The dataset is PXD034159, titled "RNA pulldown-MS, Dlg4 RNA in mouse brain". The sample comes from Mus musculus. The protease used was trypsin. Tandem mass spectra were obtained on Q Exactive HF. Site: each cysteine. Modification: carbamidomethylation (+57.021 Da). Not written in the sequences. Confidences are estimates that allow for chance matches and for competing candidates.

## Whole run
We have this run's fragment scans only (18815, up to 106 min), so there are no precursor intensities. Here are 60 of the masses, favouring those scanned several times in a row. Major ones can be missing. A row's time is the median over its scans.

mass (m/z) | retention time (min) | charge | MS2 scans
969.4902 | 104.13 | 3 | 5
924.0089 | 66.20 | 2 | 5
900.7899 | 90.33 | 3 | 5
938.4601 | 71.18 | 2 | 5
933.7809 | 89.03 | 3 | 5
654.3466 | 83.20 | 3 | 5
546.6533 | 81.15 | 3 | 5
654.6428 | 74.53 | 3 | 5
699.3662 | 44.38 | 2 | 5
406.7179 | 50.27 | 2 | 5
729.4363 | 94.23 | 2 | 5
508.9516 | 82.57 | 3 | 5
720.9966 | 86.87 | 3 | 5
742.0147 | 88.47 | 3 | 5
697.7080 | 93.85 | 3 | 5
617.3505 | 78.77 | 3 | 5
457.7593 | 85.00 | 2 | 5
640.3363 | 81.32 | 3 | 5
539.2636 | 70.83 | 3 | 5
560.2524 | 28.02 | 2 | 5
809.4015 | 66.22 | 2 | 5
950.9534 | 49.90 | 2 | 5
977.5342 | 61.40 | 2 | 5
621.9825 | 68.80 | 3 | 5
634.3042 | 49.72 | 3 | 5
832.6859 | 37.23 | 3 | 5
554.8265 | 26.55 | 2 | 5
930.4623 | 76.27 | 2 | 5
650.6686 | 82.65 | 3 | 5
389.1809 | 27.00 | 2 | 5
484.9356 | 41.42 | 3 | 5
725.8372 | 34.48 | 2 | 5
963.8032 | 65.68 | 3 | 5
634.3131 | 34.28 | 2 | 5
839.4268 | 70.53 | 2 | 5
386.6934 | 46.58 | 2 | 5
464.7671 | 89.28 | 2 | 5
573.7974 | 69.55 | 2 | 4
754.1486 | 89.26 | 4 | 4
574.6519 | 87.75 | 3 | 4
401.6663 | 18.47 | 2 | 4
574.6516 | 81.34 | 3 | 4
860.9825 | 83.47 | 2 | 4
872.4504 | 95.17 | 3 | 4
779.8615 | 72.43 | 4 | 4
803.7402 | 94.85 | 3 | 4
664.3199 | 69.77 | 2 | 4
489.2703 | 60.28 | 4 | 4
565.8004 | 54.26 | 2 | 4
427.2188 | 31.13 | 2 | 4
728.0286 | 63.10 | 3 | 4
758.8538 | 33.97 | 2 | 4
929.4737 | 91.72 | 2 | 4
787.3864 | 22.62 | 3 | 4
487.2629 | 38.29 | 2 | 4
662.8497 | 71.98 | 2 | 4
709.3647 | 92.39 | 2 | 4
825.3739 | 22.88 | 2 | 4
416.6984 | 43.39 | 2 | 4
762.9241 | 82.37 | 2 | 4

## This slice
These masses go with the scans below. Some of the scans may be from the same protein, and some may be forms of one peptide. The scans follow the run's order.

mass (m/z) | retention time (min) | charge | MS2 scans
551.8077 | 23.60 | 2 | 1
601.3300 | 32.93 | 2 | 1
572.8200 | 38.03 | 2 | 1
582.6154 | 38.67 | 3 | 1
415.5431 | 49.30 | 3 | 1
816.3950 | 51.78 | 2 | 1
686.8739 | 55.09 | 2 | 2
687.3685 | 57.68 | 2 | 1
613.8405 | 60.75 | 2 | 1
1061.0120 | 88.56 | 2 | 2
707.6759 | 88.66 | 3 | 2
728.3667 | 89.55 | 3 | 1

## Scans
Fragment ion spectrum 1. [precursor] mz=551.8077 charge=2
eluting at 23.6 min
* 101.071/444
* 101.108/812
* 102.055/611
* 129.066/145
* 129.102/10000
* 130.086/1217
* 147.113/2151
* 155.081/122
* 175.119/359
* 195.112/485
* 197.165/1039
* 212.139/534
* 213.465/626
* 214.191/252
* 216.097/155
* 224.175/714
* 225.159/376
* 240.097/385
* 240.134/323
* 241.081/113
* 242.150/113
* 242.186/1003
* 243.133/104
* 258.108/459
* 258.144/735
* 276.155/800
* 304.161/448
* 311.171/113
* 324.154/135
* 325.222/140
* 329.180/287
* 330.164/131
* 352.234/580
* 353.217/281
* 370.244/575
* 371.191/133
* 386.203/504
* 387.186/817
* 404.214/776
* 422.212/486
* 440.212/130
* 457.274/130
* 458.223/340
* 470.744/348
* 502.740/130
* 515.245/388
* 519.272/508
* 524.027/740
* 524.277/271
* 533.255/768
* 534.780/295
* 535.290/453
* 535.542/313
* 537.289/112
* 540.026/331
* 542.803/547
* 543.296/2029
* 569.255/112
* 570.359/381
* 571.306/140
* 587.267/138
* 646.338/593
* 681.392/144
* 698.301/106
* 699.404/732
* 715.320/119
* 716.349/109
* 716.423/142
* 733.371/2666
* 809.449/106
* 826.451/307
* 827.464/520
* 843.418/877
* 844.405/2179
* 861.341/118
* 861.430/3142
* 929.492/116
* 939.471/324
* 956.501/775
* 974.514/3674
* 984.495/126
Leading candidate: KLQSLEQEK (confidence 0.99)
From: Neurabin-2 (Ppp1r9b, Q6R891)
Labelled peaks: imm Q (101.071), a(1) (101.108), imm E (102.055), y(1)-H2O (129.102), y(1)-NH3 (130.086), y(1) (147.113), a(2) (214.191), int(QS) (216.097), b(2)-H2O (224.175), b(2)-NH3 (225.159), int(EQ-H2O) (240.097), int(LQ) (242.150), b(2) (242.186), int(LE) (243.133), int(EQ) (258.108), y(2)-H2O (258.144), y(2) (276.155), int(LQS-H2O) (311.171), int(LQS) (329.180), int(SLE) (330.164), b(3)-H2O (352.234), b(3)-NH3 (353.217), b(3) (370.244), int(LEQ) (371.191), y(3)-H2O (386.203), y(3)-NH3 (387.186), y(3) (404.214), y(7)-H2O++ (422.212), b(4) (457.274), int(QSLE) (458.223), y(4)-H2O (515.245), y(4) (533.255), p-H2O++ (542.803), p-NH3++ (543.296), b(5) (570.359), y(5) (646.338), b(6)-H2O (681.392), b(6) (699.404), y(6)-NH3 (716.349), y(6) (733.371), b(7)-H2O (809.449), b(7) (827.464), y(7)-H2O (843.418), y(7)-NH3 (844.405), y(7) (861.430), b(8)-NH3 (939.471), b(8) (956.501), y(8) (974.514)

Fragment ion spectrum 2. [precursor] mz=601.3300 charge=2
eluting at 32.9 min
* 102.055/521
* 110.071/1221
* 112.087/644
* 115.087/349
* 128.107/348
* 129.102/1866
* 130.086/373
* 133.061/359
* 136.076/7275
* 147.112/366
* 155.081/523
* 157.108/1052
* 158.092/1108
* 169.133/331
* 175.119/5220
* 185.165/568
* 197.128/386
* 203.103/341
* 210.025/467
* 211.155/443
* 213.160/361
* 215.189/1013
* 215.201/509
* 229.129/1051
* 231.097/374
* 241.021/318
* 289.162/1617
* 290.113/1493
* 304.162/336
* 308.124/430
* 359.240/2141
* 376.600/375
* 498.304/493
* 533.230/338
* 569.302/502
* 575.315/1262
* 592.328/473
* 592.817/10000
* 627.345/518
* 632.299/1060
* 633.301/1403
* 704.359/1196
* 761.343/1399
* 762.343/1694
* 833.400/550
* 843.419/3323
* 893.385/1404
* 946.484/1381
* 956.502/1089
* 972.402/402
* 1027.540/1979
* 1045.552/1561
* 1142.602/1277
Leading candidate: RVLEESELAR (confidence 0.99)
From: Neurabin-2 (Ppp1r9b, Q6R891)
Labelled peaks: imm E (102.055), imm R-NH3 (112.087), y(1)-H2O (157.108), y(1)-NH3 (158.092), y(1) (175.119), int(VL-CO) (185.165), int(VL) (213.160), y(2)-NH3 (229.129), y(3) (359.240), b(4) (498.304), y(5) (575.315), p-H2O++ (592.328), p-NH3++ (592.817), b(5) (627.345), y(6) (704.359), y(7) (833.400), b(7) (843.419), y(8) (946.484), b(8) (956.502), b(9) (1027.540), y(9) (1045.552)
Likely also present: GSYMEVEDNR (2+, m/z 600.25): y(2) (289.162), b(3) (308.124), y(4) (533.230), y(5) (632.299), y(6) (761.343)

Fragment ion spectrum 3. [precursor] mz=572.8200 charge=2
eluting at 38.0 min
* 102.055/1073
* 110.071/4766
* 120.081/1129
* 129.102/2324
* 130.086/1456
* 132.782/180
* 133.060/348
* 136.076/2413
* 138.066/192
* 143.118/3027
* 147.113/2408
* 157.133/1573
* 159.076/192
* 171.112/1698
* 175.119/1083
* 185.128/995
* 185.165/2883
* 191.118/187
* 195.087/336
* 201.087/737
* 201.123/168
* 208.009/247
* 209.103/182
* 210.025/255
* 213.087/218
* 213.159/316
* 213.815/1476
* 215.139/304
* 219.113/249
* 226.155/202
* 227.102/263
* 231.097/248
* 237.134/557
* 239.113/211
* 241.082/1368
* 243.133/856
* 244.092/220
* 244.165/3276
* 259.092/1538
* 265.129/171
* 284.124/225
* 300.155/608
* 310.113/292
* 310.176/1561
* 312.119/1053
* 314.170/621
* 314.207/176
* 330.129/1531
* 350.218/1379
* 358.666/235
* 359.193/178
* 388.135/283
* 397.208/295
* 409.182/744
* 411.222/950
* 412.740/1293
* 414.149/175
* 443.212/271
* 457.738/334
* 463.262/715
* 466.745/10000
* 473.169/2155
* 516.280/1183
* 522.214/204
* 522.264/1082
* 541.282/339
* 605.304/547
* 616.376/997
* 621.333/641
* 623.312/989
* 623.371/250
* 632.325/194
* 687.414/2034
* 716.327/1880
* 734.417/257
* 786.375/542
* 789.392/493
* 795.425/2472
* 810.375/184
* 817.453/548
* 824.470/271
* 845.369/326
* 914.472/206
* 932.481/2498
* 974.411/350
Leading candidate: IVHGDVLTYK (confidence 0.99)
From: Dimethyladenosine transferase 1, mitochondrial (Tfb1m, Q8JZM0)
Labelled peaks: imm H (110.071), y(1)-H2O (129.102), y(1)-NH3 (130.086), imm Y (136.076), y(1) (147.113), a(2) (185.165), int(HG) (195.087), b(2) (213.159), int(LT) (215.139), int(VH) (237.134), int(HGD) (310.113), y(2) (310.176), int(VLT) (314.207), b(3) (350.218), int(VHGD) (409.182), y(3) (411.222), y(8)-H2O++ (457.738), y(8)++ (466.745), y(9)++ (516.280), b(5) (522.264), b(6) (621.333), y(5) (623.371), b(7) (734.417), y(7) (795.425), b(8)-H2O (817.453), y(8)-H2O (914.472), y(8) (932.481)
Likely also present: GLEEPEMDPK (2+, m/z 572.76): b(2) (171.112), y(2) (244.165), b(3) (300.155), y(3) (359.193), y(6) (716.327), y(7) (845.369), y(8) (974.411)

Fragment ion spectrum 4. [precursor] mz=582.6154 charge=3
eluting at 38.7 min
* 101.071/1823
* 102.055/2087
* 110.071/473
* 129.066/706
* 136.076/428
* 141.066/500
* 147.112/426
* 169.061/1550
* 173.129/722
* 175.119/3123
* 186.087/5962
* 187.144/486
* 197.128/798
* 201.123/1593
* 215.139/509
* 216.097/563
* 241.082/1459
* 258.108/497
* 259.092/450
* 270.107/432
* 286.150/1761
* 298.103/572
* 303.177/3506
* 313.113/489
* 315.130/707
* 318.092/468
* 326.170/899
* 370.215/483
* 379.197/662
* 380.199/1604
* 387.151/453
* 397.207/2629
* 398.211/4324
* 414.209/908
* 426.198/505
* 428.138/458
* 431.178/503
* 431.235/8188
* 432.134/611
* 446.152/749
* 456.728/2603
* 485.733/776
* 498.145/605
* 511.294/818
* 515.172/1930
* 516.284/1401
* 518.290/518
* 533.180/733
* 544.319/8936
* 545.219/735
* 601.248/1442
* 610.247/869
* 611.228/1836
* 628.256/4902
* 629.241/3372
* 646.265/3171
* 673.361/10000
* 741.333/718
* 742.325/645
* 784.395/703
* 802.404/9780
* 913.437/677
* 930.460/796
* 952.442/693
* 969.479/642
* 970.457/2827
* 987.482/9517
Leading candidate: LSDDNTIGQEEIQQR (confidence 0.99)
From: Spectrin alpha chain, non-erythrocytic 1 (Sptan1, P16546)
Labelled peaks: imm Q (101.071), imm E (102.055), a(2) (173.129), y(1) (175.119), int(GQ) (186.087), int(TI-CO) (187.144), int(TI-H2O) (197.128), b(2) (201.123), int(TI) (215.139), int(NT) (216.097), int(EE-H2O) (241.082), int(QE) (258.108), int(EE) (259.092), y(2)-NH3 (286.150), y(2) (303.177), int(GQE) (315.130), int(SDD) (318.092), int(QEE) (387.151), y(3)-NH3 (414.209), b(4) (431.178), y(3) (431.235), int(SDDN) (432.134), int(DDNT) (446.152), y(7)-H2O++ (456.728), y(8)-NH3++ (485.733), y(4) (544.319), b(5) (545.219), b(6)-H2O (628.256), b(6)-NH3 (629.241), b(6) (646.265), y(5) (673.361), b(7)-H2O (741.333), b(7)-NH3 (742.325), y(6)-H2O (784.395), y(6) (802.404), y(7)-NH3 (913.437), y(7) (930.460), y(8)-H2O (969.479), y(8)-NH3 (970.457), y(8) (987.482)

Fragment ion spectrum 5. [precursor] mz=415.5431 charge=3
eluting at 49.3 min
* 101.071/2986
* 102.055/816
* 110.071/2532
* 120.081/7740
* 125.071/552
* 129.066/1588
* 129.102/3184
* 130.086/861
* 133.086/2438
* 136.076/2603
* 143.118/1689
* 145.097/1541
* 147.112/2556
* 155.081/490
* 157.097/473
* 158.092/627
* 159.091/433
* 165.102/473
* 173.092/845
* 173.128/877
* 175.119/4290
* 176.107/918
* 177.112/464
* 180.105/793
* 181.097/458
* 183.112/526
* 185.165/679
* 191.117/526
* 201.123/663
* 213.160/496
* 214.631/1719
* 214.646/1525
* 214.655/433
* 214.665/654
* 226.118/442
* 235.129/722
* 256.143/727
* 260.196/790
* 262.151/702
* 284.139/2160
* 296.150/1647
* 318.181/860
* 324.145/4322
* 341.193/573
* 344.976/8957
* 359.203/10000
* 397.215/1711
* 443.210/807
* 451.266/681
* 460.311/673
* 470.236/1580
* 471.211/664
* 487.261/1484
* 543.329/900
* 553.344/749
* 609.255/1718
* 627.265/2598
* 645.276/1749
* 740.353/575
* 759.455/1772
Leading candidate: HWFSSLQPSR (confidence 0.99)
From: Synaptosomal-associated protein 47 (Snap47, Q8R570)
Labelled peaks: imm Q (101.071), imm H (110.071), imm F (120.081), y(1)-NH3 (158.092), imm W (159.091), int(SL-CO) (173.128), y(1) (175.119), y(3)++ (180.105), int(SL-H2O) (183.112), int(SL) (201.123), int(QP) (226.118), y(4)-H2O++ (235.129), y(2) (262.151), a(2) (296.150), b(2) (324.145), y(3)-H2O (341.193), y(3) (359.203), y(4)-NH3 (470.236), b(3) (471.211), y(4) (487.261), b(5)-H2O (627.265), b(5) (645.276), b(6)-H2O (740.353)

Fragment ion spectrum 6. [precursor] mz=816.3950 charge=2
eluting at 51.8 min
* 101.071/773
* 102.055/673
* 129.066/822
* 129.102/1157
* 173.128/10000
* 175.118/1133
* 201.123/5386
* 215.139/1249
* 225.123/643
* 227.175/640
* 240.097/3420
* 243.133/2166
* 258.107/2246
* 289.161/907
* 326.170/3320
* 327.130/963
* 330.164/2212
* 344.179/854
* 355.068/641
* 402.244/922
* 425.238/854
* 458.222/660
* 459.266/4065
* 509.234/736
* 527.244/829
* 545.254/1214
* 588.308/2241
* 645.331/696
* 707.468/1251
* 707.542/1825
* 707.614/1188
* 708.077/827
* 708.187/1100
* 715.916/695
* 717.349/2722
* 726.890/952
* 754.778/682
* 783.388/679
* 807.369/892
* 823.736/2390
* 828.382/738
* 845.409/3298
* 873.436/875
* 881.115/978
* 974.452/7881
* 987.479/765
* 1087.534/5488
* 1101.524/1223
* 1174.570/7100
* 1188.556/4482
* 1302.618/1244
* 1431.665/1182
Leading candidate: SIEQSIEQEEGLNR (confidence 0.99)
From: Syntaxin-1A (Stx1a, O35526)
Labelled peaks: imm Q (101.071), imm E (102.055), a(2) (173.128), y(1) (175.118), b(2) (201.123), int(IE-CO) (215.139), int(IE-H2O) (225.123), int(EQ-H2O) (240.097), int(IE) (243.133), int(EQ) (258.107), y(2) (289.161), b(3) (330.164), y(3) (402.244), b(4) (458.222), y(4) (459.266), b(5)-H2O (527.244), b(5) (545.254), y(5) (588.308), y(6) (717.349), y(7)-NH3 (828.382), y(7) (845.409), y(8) (974.452), y(9) (1087.534), y(10) (1174.570), y(11) (1302.618), y(12) (1431.665)

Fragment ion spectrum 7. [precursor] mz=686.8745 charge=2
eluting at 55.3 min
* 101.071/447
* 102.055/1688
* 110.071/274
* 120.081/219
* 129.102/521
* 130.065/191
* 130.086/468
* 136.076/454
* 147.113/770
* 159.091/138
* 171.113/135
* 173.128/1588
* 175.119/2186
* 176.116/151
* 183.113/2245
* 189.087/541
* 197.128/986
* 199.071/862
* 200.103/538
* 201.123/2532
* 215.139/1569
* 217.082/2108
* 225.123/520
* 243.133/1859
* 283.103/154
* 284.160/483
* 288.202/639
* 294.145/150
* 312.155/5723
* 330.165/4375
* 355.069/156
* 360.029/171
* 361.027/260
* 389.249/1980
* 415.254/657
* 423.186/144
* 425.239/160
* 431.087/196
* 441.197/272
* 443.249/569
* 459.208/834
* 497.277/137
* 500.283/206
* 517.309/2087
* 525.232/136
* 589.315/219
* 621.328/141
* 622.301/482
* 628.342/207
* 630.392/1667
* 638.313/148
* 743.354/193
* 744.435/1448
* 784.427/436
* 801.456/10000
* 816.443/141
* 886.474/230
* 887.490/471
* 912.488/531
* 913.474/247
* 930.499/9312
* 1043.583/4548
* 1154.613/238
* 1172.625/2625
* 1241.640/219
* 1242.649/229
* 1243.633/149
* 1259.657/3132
Leading candidate: ISELEGNLQTLR (confidence 0.99)
From: Neurabin-2 (Ppp1r9b, Q6R891)
Labelled peaks: imm Q (101.071), imm E (102.055), a(2) (173.128), y(1) (175.119), b(2)-H2O (183.113), int(SE-CO) (189.087), int(TL-H2O) (197.128), int(SE-H2O) (199.071), b(2) (201.123), int(TL) (215.139), int(SE) (217.082), int(EL-H2O) (225.123), int(EL) (243.133), y(2) (288.202), b(3)-H2O (312.155), b(3) (330.165), y(3) (389.249), a(4) (415.254), b(4)-H2O (425.239), b(4) (443.249), int(SELE) (459.208), y(4)-NH3 (500.283), y(4) (517.309), y(11)-H2O++ (621.328), y(5) (630.392), b(7) (743.354), y(6) (744.435), y(7)-NH3 (784.427), y(7) (801.456), y(8)-H2O (912.488), y(8)-NH3 (913.474), y(8) (930.499), y(9) (1043.583), y(10)-H2O (1154.613), y(10) (1172.625), y(11)-H2O (1241.640), y(11)-H2O isotope (1242.649), y(11) (1259.657)

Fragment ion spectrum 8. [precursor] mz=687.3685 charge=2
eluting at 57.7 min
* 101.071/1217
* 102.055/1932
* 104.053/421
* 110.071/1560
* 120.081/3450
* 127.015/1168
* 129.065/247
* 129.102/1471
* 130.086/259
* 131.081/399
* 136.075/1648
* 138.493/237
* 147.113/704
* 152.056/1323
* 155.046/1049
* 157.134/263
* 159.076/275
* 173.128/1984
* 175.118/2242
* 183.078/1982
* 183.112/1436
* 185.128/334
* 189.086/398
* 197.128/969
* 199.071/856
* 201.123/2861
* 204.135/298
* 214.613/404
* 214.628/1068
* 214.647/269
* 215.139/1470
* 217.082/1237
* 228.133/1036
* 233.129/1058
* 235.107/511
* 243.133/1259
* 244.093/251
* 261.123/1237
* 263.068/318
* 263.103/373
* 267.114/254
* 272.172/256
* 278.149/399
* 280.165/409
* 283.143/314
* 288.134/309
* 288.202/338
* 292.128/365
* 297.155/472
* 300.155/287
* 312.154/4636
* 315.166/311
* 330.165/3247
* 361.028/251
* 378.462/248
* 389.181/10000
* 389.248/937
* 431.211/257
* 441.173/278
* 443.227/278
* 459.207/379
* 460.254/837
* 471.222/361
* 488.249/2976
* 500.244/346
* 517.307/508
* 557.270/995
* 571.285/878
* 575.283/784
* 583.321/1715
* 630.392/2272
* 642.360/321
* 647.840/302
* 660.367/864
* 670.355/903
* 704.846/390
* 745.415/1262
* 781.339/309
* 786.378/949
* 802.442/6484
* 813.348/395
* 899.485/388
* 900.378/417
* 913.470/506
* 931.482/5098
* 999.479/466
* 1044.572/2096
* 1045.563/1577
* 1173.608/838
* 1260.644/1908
Relative to scan 7, the neutral mass is about 0.99 Da heavier. The peaks in common include scan 7's b(2), b(3), y(1), y(2), y(3), y(4) and y(5). Shifted by that mass: scan 7's y(6) to 745.415, y(7) to 802.442, y(8) to 931.482, y(9) to 1044.572, y(10) to 1173.608.
Leading candidate: ISELEGN(deam)LQTLR (confidence 0.99)
From: Neurabin-2 (Ppp1r9b, Q6R891)
Labelled peaks: imm Q (101.071), imm E (102.055), a(2) (173.128), y(1) (175.118), b(2)-H2O (183.112), b(2) (201.123), y(2) (288.202), int(LEG) (300.155), b(3)-H2O (312.154), b(3) (330.165), y(3) (389.248), int(SELE) (459.207), y(4) (517.307), y(5) (630.392), y(6) (745.415), y(7) (802.442), y(8)-H2O (913.470), y(8) (931.482), y(9) (1044.572), y(10) (1173.608), y(11) (1260.644)

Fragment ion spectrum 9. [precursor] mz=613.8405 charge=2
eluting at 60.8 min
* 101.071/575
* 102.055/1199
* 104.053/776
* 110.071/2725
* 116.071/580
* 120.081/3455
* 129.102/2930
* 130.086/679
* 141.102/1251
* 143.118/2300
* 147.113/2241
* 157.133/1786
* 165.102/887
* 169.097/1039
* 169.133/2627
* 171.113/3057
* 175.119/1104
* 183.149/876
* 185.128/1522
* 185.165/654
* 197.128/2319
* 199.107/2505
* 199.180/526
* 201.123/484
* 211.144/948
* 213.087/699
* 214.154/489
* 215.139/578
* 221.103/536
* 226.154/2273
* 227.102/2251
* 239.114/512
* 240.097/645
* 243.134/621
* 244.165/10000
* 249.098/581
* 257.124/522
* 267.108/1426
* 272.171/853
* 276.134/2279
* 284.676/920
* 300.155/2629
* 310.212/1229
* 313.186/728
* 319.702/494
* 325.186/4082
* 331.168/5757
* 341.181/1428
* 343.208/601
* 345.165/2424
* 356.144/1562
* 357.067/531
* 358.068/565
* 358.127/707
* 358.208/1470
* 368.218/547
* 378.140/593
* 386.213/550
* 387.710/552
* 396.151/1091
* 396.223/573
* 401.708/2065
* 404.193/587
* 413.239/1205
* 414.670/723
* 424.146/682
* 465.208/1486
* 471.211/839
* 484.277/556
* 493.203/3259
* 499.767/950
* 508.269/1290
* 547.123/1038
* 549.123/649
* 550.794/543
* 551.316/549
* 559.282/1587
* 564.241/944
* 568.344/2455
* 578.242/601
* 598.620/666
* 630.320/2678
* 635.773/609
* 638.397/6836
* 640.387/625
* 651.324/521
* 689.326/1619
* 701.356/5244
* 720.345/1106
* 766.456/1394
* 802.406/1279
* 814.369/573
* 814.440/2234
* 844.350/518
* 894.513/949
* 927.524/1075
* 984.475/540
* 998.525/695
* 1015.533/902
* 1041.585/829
Leading candidate: GLELLAASEAPR (confidence 0.99)
From: Active regulator of SIRT1 (Rps19bp1, Q8C6B9)
Labelled peaks: imm E (102.055), a(2) (143.118), b(2) (171.113), y(1) (175.119), y(2) (272.171), b(3) (300.155), y(3) (343.208), b(4) (413.239), y(5) (559.282), y(6) (630.320), y(7) (701.356), y(8) (814.440), y(9) (927.524)

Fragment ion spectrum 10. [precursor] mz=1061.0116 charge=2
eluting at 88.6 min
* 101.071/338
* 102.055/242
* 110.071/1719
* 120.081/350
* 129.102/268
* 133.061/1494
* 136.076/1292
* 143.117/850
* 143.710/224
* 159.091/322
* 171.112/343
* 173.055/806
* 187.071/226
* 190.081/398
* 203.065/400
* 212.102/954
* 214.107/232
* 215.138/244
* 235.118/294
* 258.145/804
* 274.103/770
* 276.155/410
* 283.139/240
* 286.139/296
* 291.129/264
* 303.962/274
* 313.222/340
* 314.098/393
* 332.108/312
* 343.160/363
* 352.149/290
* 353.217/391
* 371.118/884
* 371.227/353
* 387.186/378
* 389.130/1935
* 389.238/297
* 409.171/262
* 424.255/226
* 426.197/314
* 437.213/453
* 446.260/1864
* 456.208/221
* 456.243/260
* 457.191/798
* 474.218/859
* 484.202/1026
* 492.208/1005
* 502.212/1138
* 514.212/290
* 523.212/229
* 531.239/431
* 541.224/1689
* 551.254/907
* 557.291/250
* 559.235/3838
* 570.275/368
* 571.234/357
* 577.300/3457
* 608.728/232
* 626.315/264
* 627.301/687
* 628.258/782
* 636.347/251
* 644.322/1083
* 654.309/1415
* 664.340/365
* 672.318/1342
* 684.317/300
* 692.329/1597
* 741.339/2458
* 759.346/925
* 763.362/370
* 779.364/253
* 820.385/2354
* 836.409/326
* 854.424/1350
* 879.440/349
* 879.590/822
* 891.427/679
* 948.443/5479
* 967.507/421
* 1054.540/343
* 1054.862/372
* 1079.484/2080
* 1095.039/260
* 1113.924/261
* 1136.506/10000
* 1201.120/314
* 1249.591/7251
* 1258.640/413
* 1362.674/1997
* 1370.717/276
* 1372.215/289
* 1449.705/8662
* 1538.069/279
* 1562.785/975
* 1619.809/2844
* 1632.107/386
Leading candidate: DSEGLGISIIGMGAGADMGLEK (confidence 0.99)
From: Neurabin-2 (Ppp1r9b, Q6R891)
Labelled peaks: imm E (102.055), y(1)-H2O (129.102), int(GL-CO) (143.117), int(GL) (171.112), int(EG) (187.071), b(2) (203.065), y(2)-H2O (258.145), int(SEG) (274.103), y(2) (276.155), b(3)-H2O (314.098), b(3) (332.108), b(4)-H2O (371.118), y(3)-H2O (371.227), int(SEGL) (387.186), b(4) (389.130), y(3) (389.238), y(4) (446.260), a(5) (474.218), b(5)-H2O (484.202), b(5) (502.212), y(11)-H2O++ (531.239), b(6)-H2O (541.224), b(6) (559.235), y(5) (577.300), a(7) (644.322), b(7)-H2O (654.309), b(7) (672.318), y(6) (692.329), b(8)-H2O (741.339), b(8) (759.346), y(7) (763.362), y(8) (820.385), b(9)-H2O (854.424), y(9) (891.427), y(10) (948.443), b(10)-H2O (967.507), y(11) (1079.484), y(12) (1136.506), y(13) (1249.591), y(14) (1362.674), y(15) (1449.705), y(16) (1562.785), y(17) (1619.809)

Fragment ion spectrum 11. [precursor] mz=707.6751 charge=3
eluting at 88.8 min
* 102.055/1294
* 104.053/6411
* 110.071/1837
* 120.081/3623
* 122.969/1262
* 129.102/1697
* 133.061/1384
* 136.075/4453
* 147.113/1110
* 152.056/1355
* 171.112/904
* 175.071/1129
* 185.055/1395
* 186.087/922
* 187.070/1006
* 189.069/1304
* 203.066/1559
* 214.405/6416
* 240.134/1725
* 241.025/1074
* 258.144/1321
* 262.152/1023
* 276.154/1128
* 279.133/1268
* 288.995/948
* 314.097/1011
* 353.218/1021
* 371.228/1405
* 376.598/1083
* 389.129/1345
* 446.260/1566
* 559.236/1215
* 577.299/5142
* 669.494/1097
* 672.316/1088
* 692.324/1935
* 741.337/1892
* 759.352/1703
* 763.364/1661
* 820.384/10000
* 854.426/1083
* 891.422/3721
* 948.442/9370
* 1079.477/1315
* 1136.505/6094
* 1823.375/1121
The same neutral mass as scan 10, at another charge and at about the same time. Recurring here: scan 10's y(5), y(6), y(7), y(8), y(9), y(10), y(11) and y(12).
Leading candidate: DSEGLGISIIGMGAGADMGLEK (confidence 0.99)
From: Neurabin-2 (Ppp1r9b, Q6R891)
Labelled peaks: imm E (102.055), imm M (104.053), y(1)-H2O (129.102), y(1) (147.113), int(GL) (171.112), a(2) (175.071), b(2)-H2O (185.055), int(GAG) (186.087), int(EG) (187.070), int(GM) (189.069), b(2) (203.066), y(2)-H2O (258.144), y(2) (276.154), b(3)-H2O (314.097), y(3)-H2O (371.228), b(4) (389.129), y(4) (446.260), b(6) (559.236), y(5) (577.299), b(7) (672.316), y(6) (692.324), b(8)-H2O (741.337), b(8) (759.352), y(7) (763.364), y(8) (820.384), b(9)-H2O (854.426), y(9) (891.422), y(10) (948.442), y(11) (1079.477), y(12) (1136.505)

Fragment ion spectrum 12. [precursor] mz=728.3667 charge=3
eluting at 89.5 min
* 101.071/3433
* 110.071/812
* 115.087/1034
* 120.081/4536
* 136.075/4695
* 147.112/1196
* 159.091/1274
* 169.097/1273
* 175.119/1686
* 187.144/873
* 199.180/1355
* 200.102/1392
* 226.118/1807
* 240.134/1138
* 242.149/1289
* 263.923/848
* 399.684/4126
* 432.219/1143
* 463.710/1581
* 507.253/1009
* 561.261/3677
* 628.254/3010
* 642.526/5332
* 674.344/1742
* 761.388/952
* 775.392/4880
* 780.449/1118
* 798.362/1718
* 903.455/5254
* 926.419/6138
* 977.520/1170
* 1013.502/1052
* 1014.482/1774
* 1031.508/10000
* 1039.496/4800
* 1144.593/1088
Leading candidate: PGEQSEVAQLIQQTLEQER (confidence 0.99)
From: Neurabin-2 (Ppp1r9b, Q6R891)
Labelled peaks: imm Q (101.071), y(1) (175.119), int(AQ) (200.102), int(QL) (242.149), y(3) (432.219), y(8)-H2O++ (507.253), y(4) (561.261), b(6) (628.254), y(5) (674.344), y(6) (775.392), b(8) (798.362), y(7) (903.455), b(9) (926.419), y(8)-H2O (1013.502), y(8)-NH3 (1014.482), y(8) (1031.508), b(10) (1039.496), y(9) (1144.593)

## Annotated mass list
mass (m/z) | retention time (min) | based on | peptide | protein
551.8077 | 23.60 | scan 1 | KLQSLEQEK | Ppp1r9b
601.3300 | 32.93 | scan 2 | RVLEESELAR | Ppp1r9b
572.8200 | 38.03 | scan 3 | IVHGDVLTYK | Tfb1m
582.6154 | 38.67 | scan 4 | LSDDNTIGQEEIQQR | Sptan1
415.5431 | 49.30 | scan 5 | HWFSSLQPSR | Snap47
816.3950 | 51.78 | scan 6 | SIEQSIEQEEGLNR | Stx1a
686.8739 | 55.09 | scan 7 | ISELEGNLQTLR | Ppp1r9b
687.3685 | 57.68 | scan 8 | ISELEGN(deam)LQTLR | Ppp1r9b
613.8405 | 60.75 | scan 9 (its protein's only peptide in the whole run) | GLELLAASEAPR | Rps19bp1 (rests on one peptide)
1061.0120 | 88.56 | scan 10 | DSEGLGISIIGMGAGADMGLEK | Ppp1r9b
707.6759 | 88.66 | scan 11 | DSEGLGISIIGMGAGADMGLEK | Ppp1r9b
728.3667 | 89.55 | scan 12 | PGEQSEVAQLIQQTLEQER | Ppp1r9b

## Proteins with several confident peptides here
- Scans 1, 2, 7, 8, 10, 11 and 12: 5 peptides of Neurabin-2 (Ppp1r9b, Q6R891). These scans cover residues 502-523, 585-603, 691-699, 781-790 and 801-812 of its 817 residues.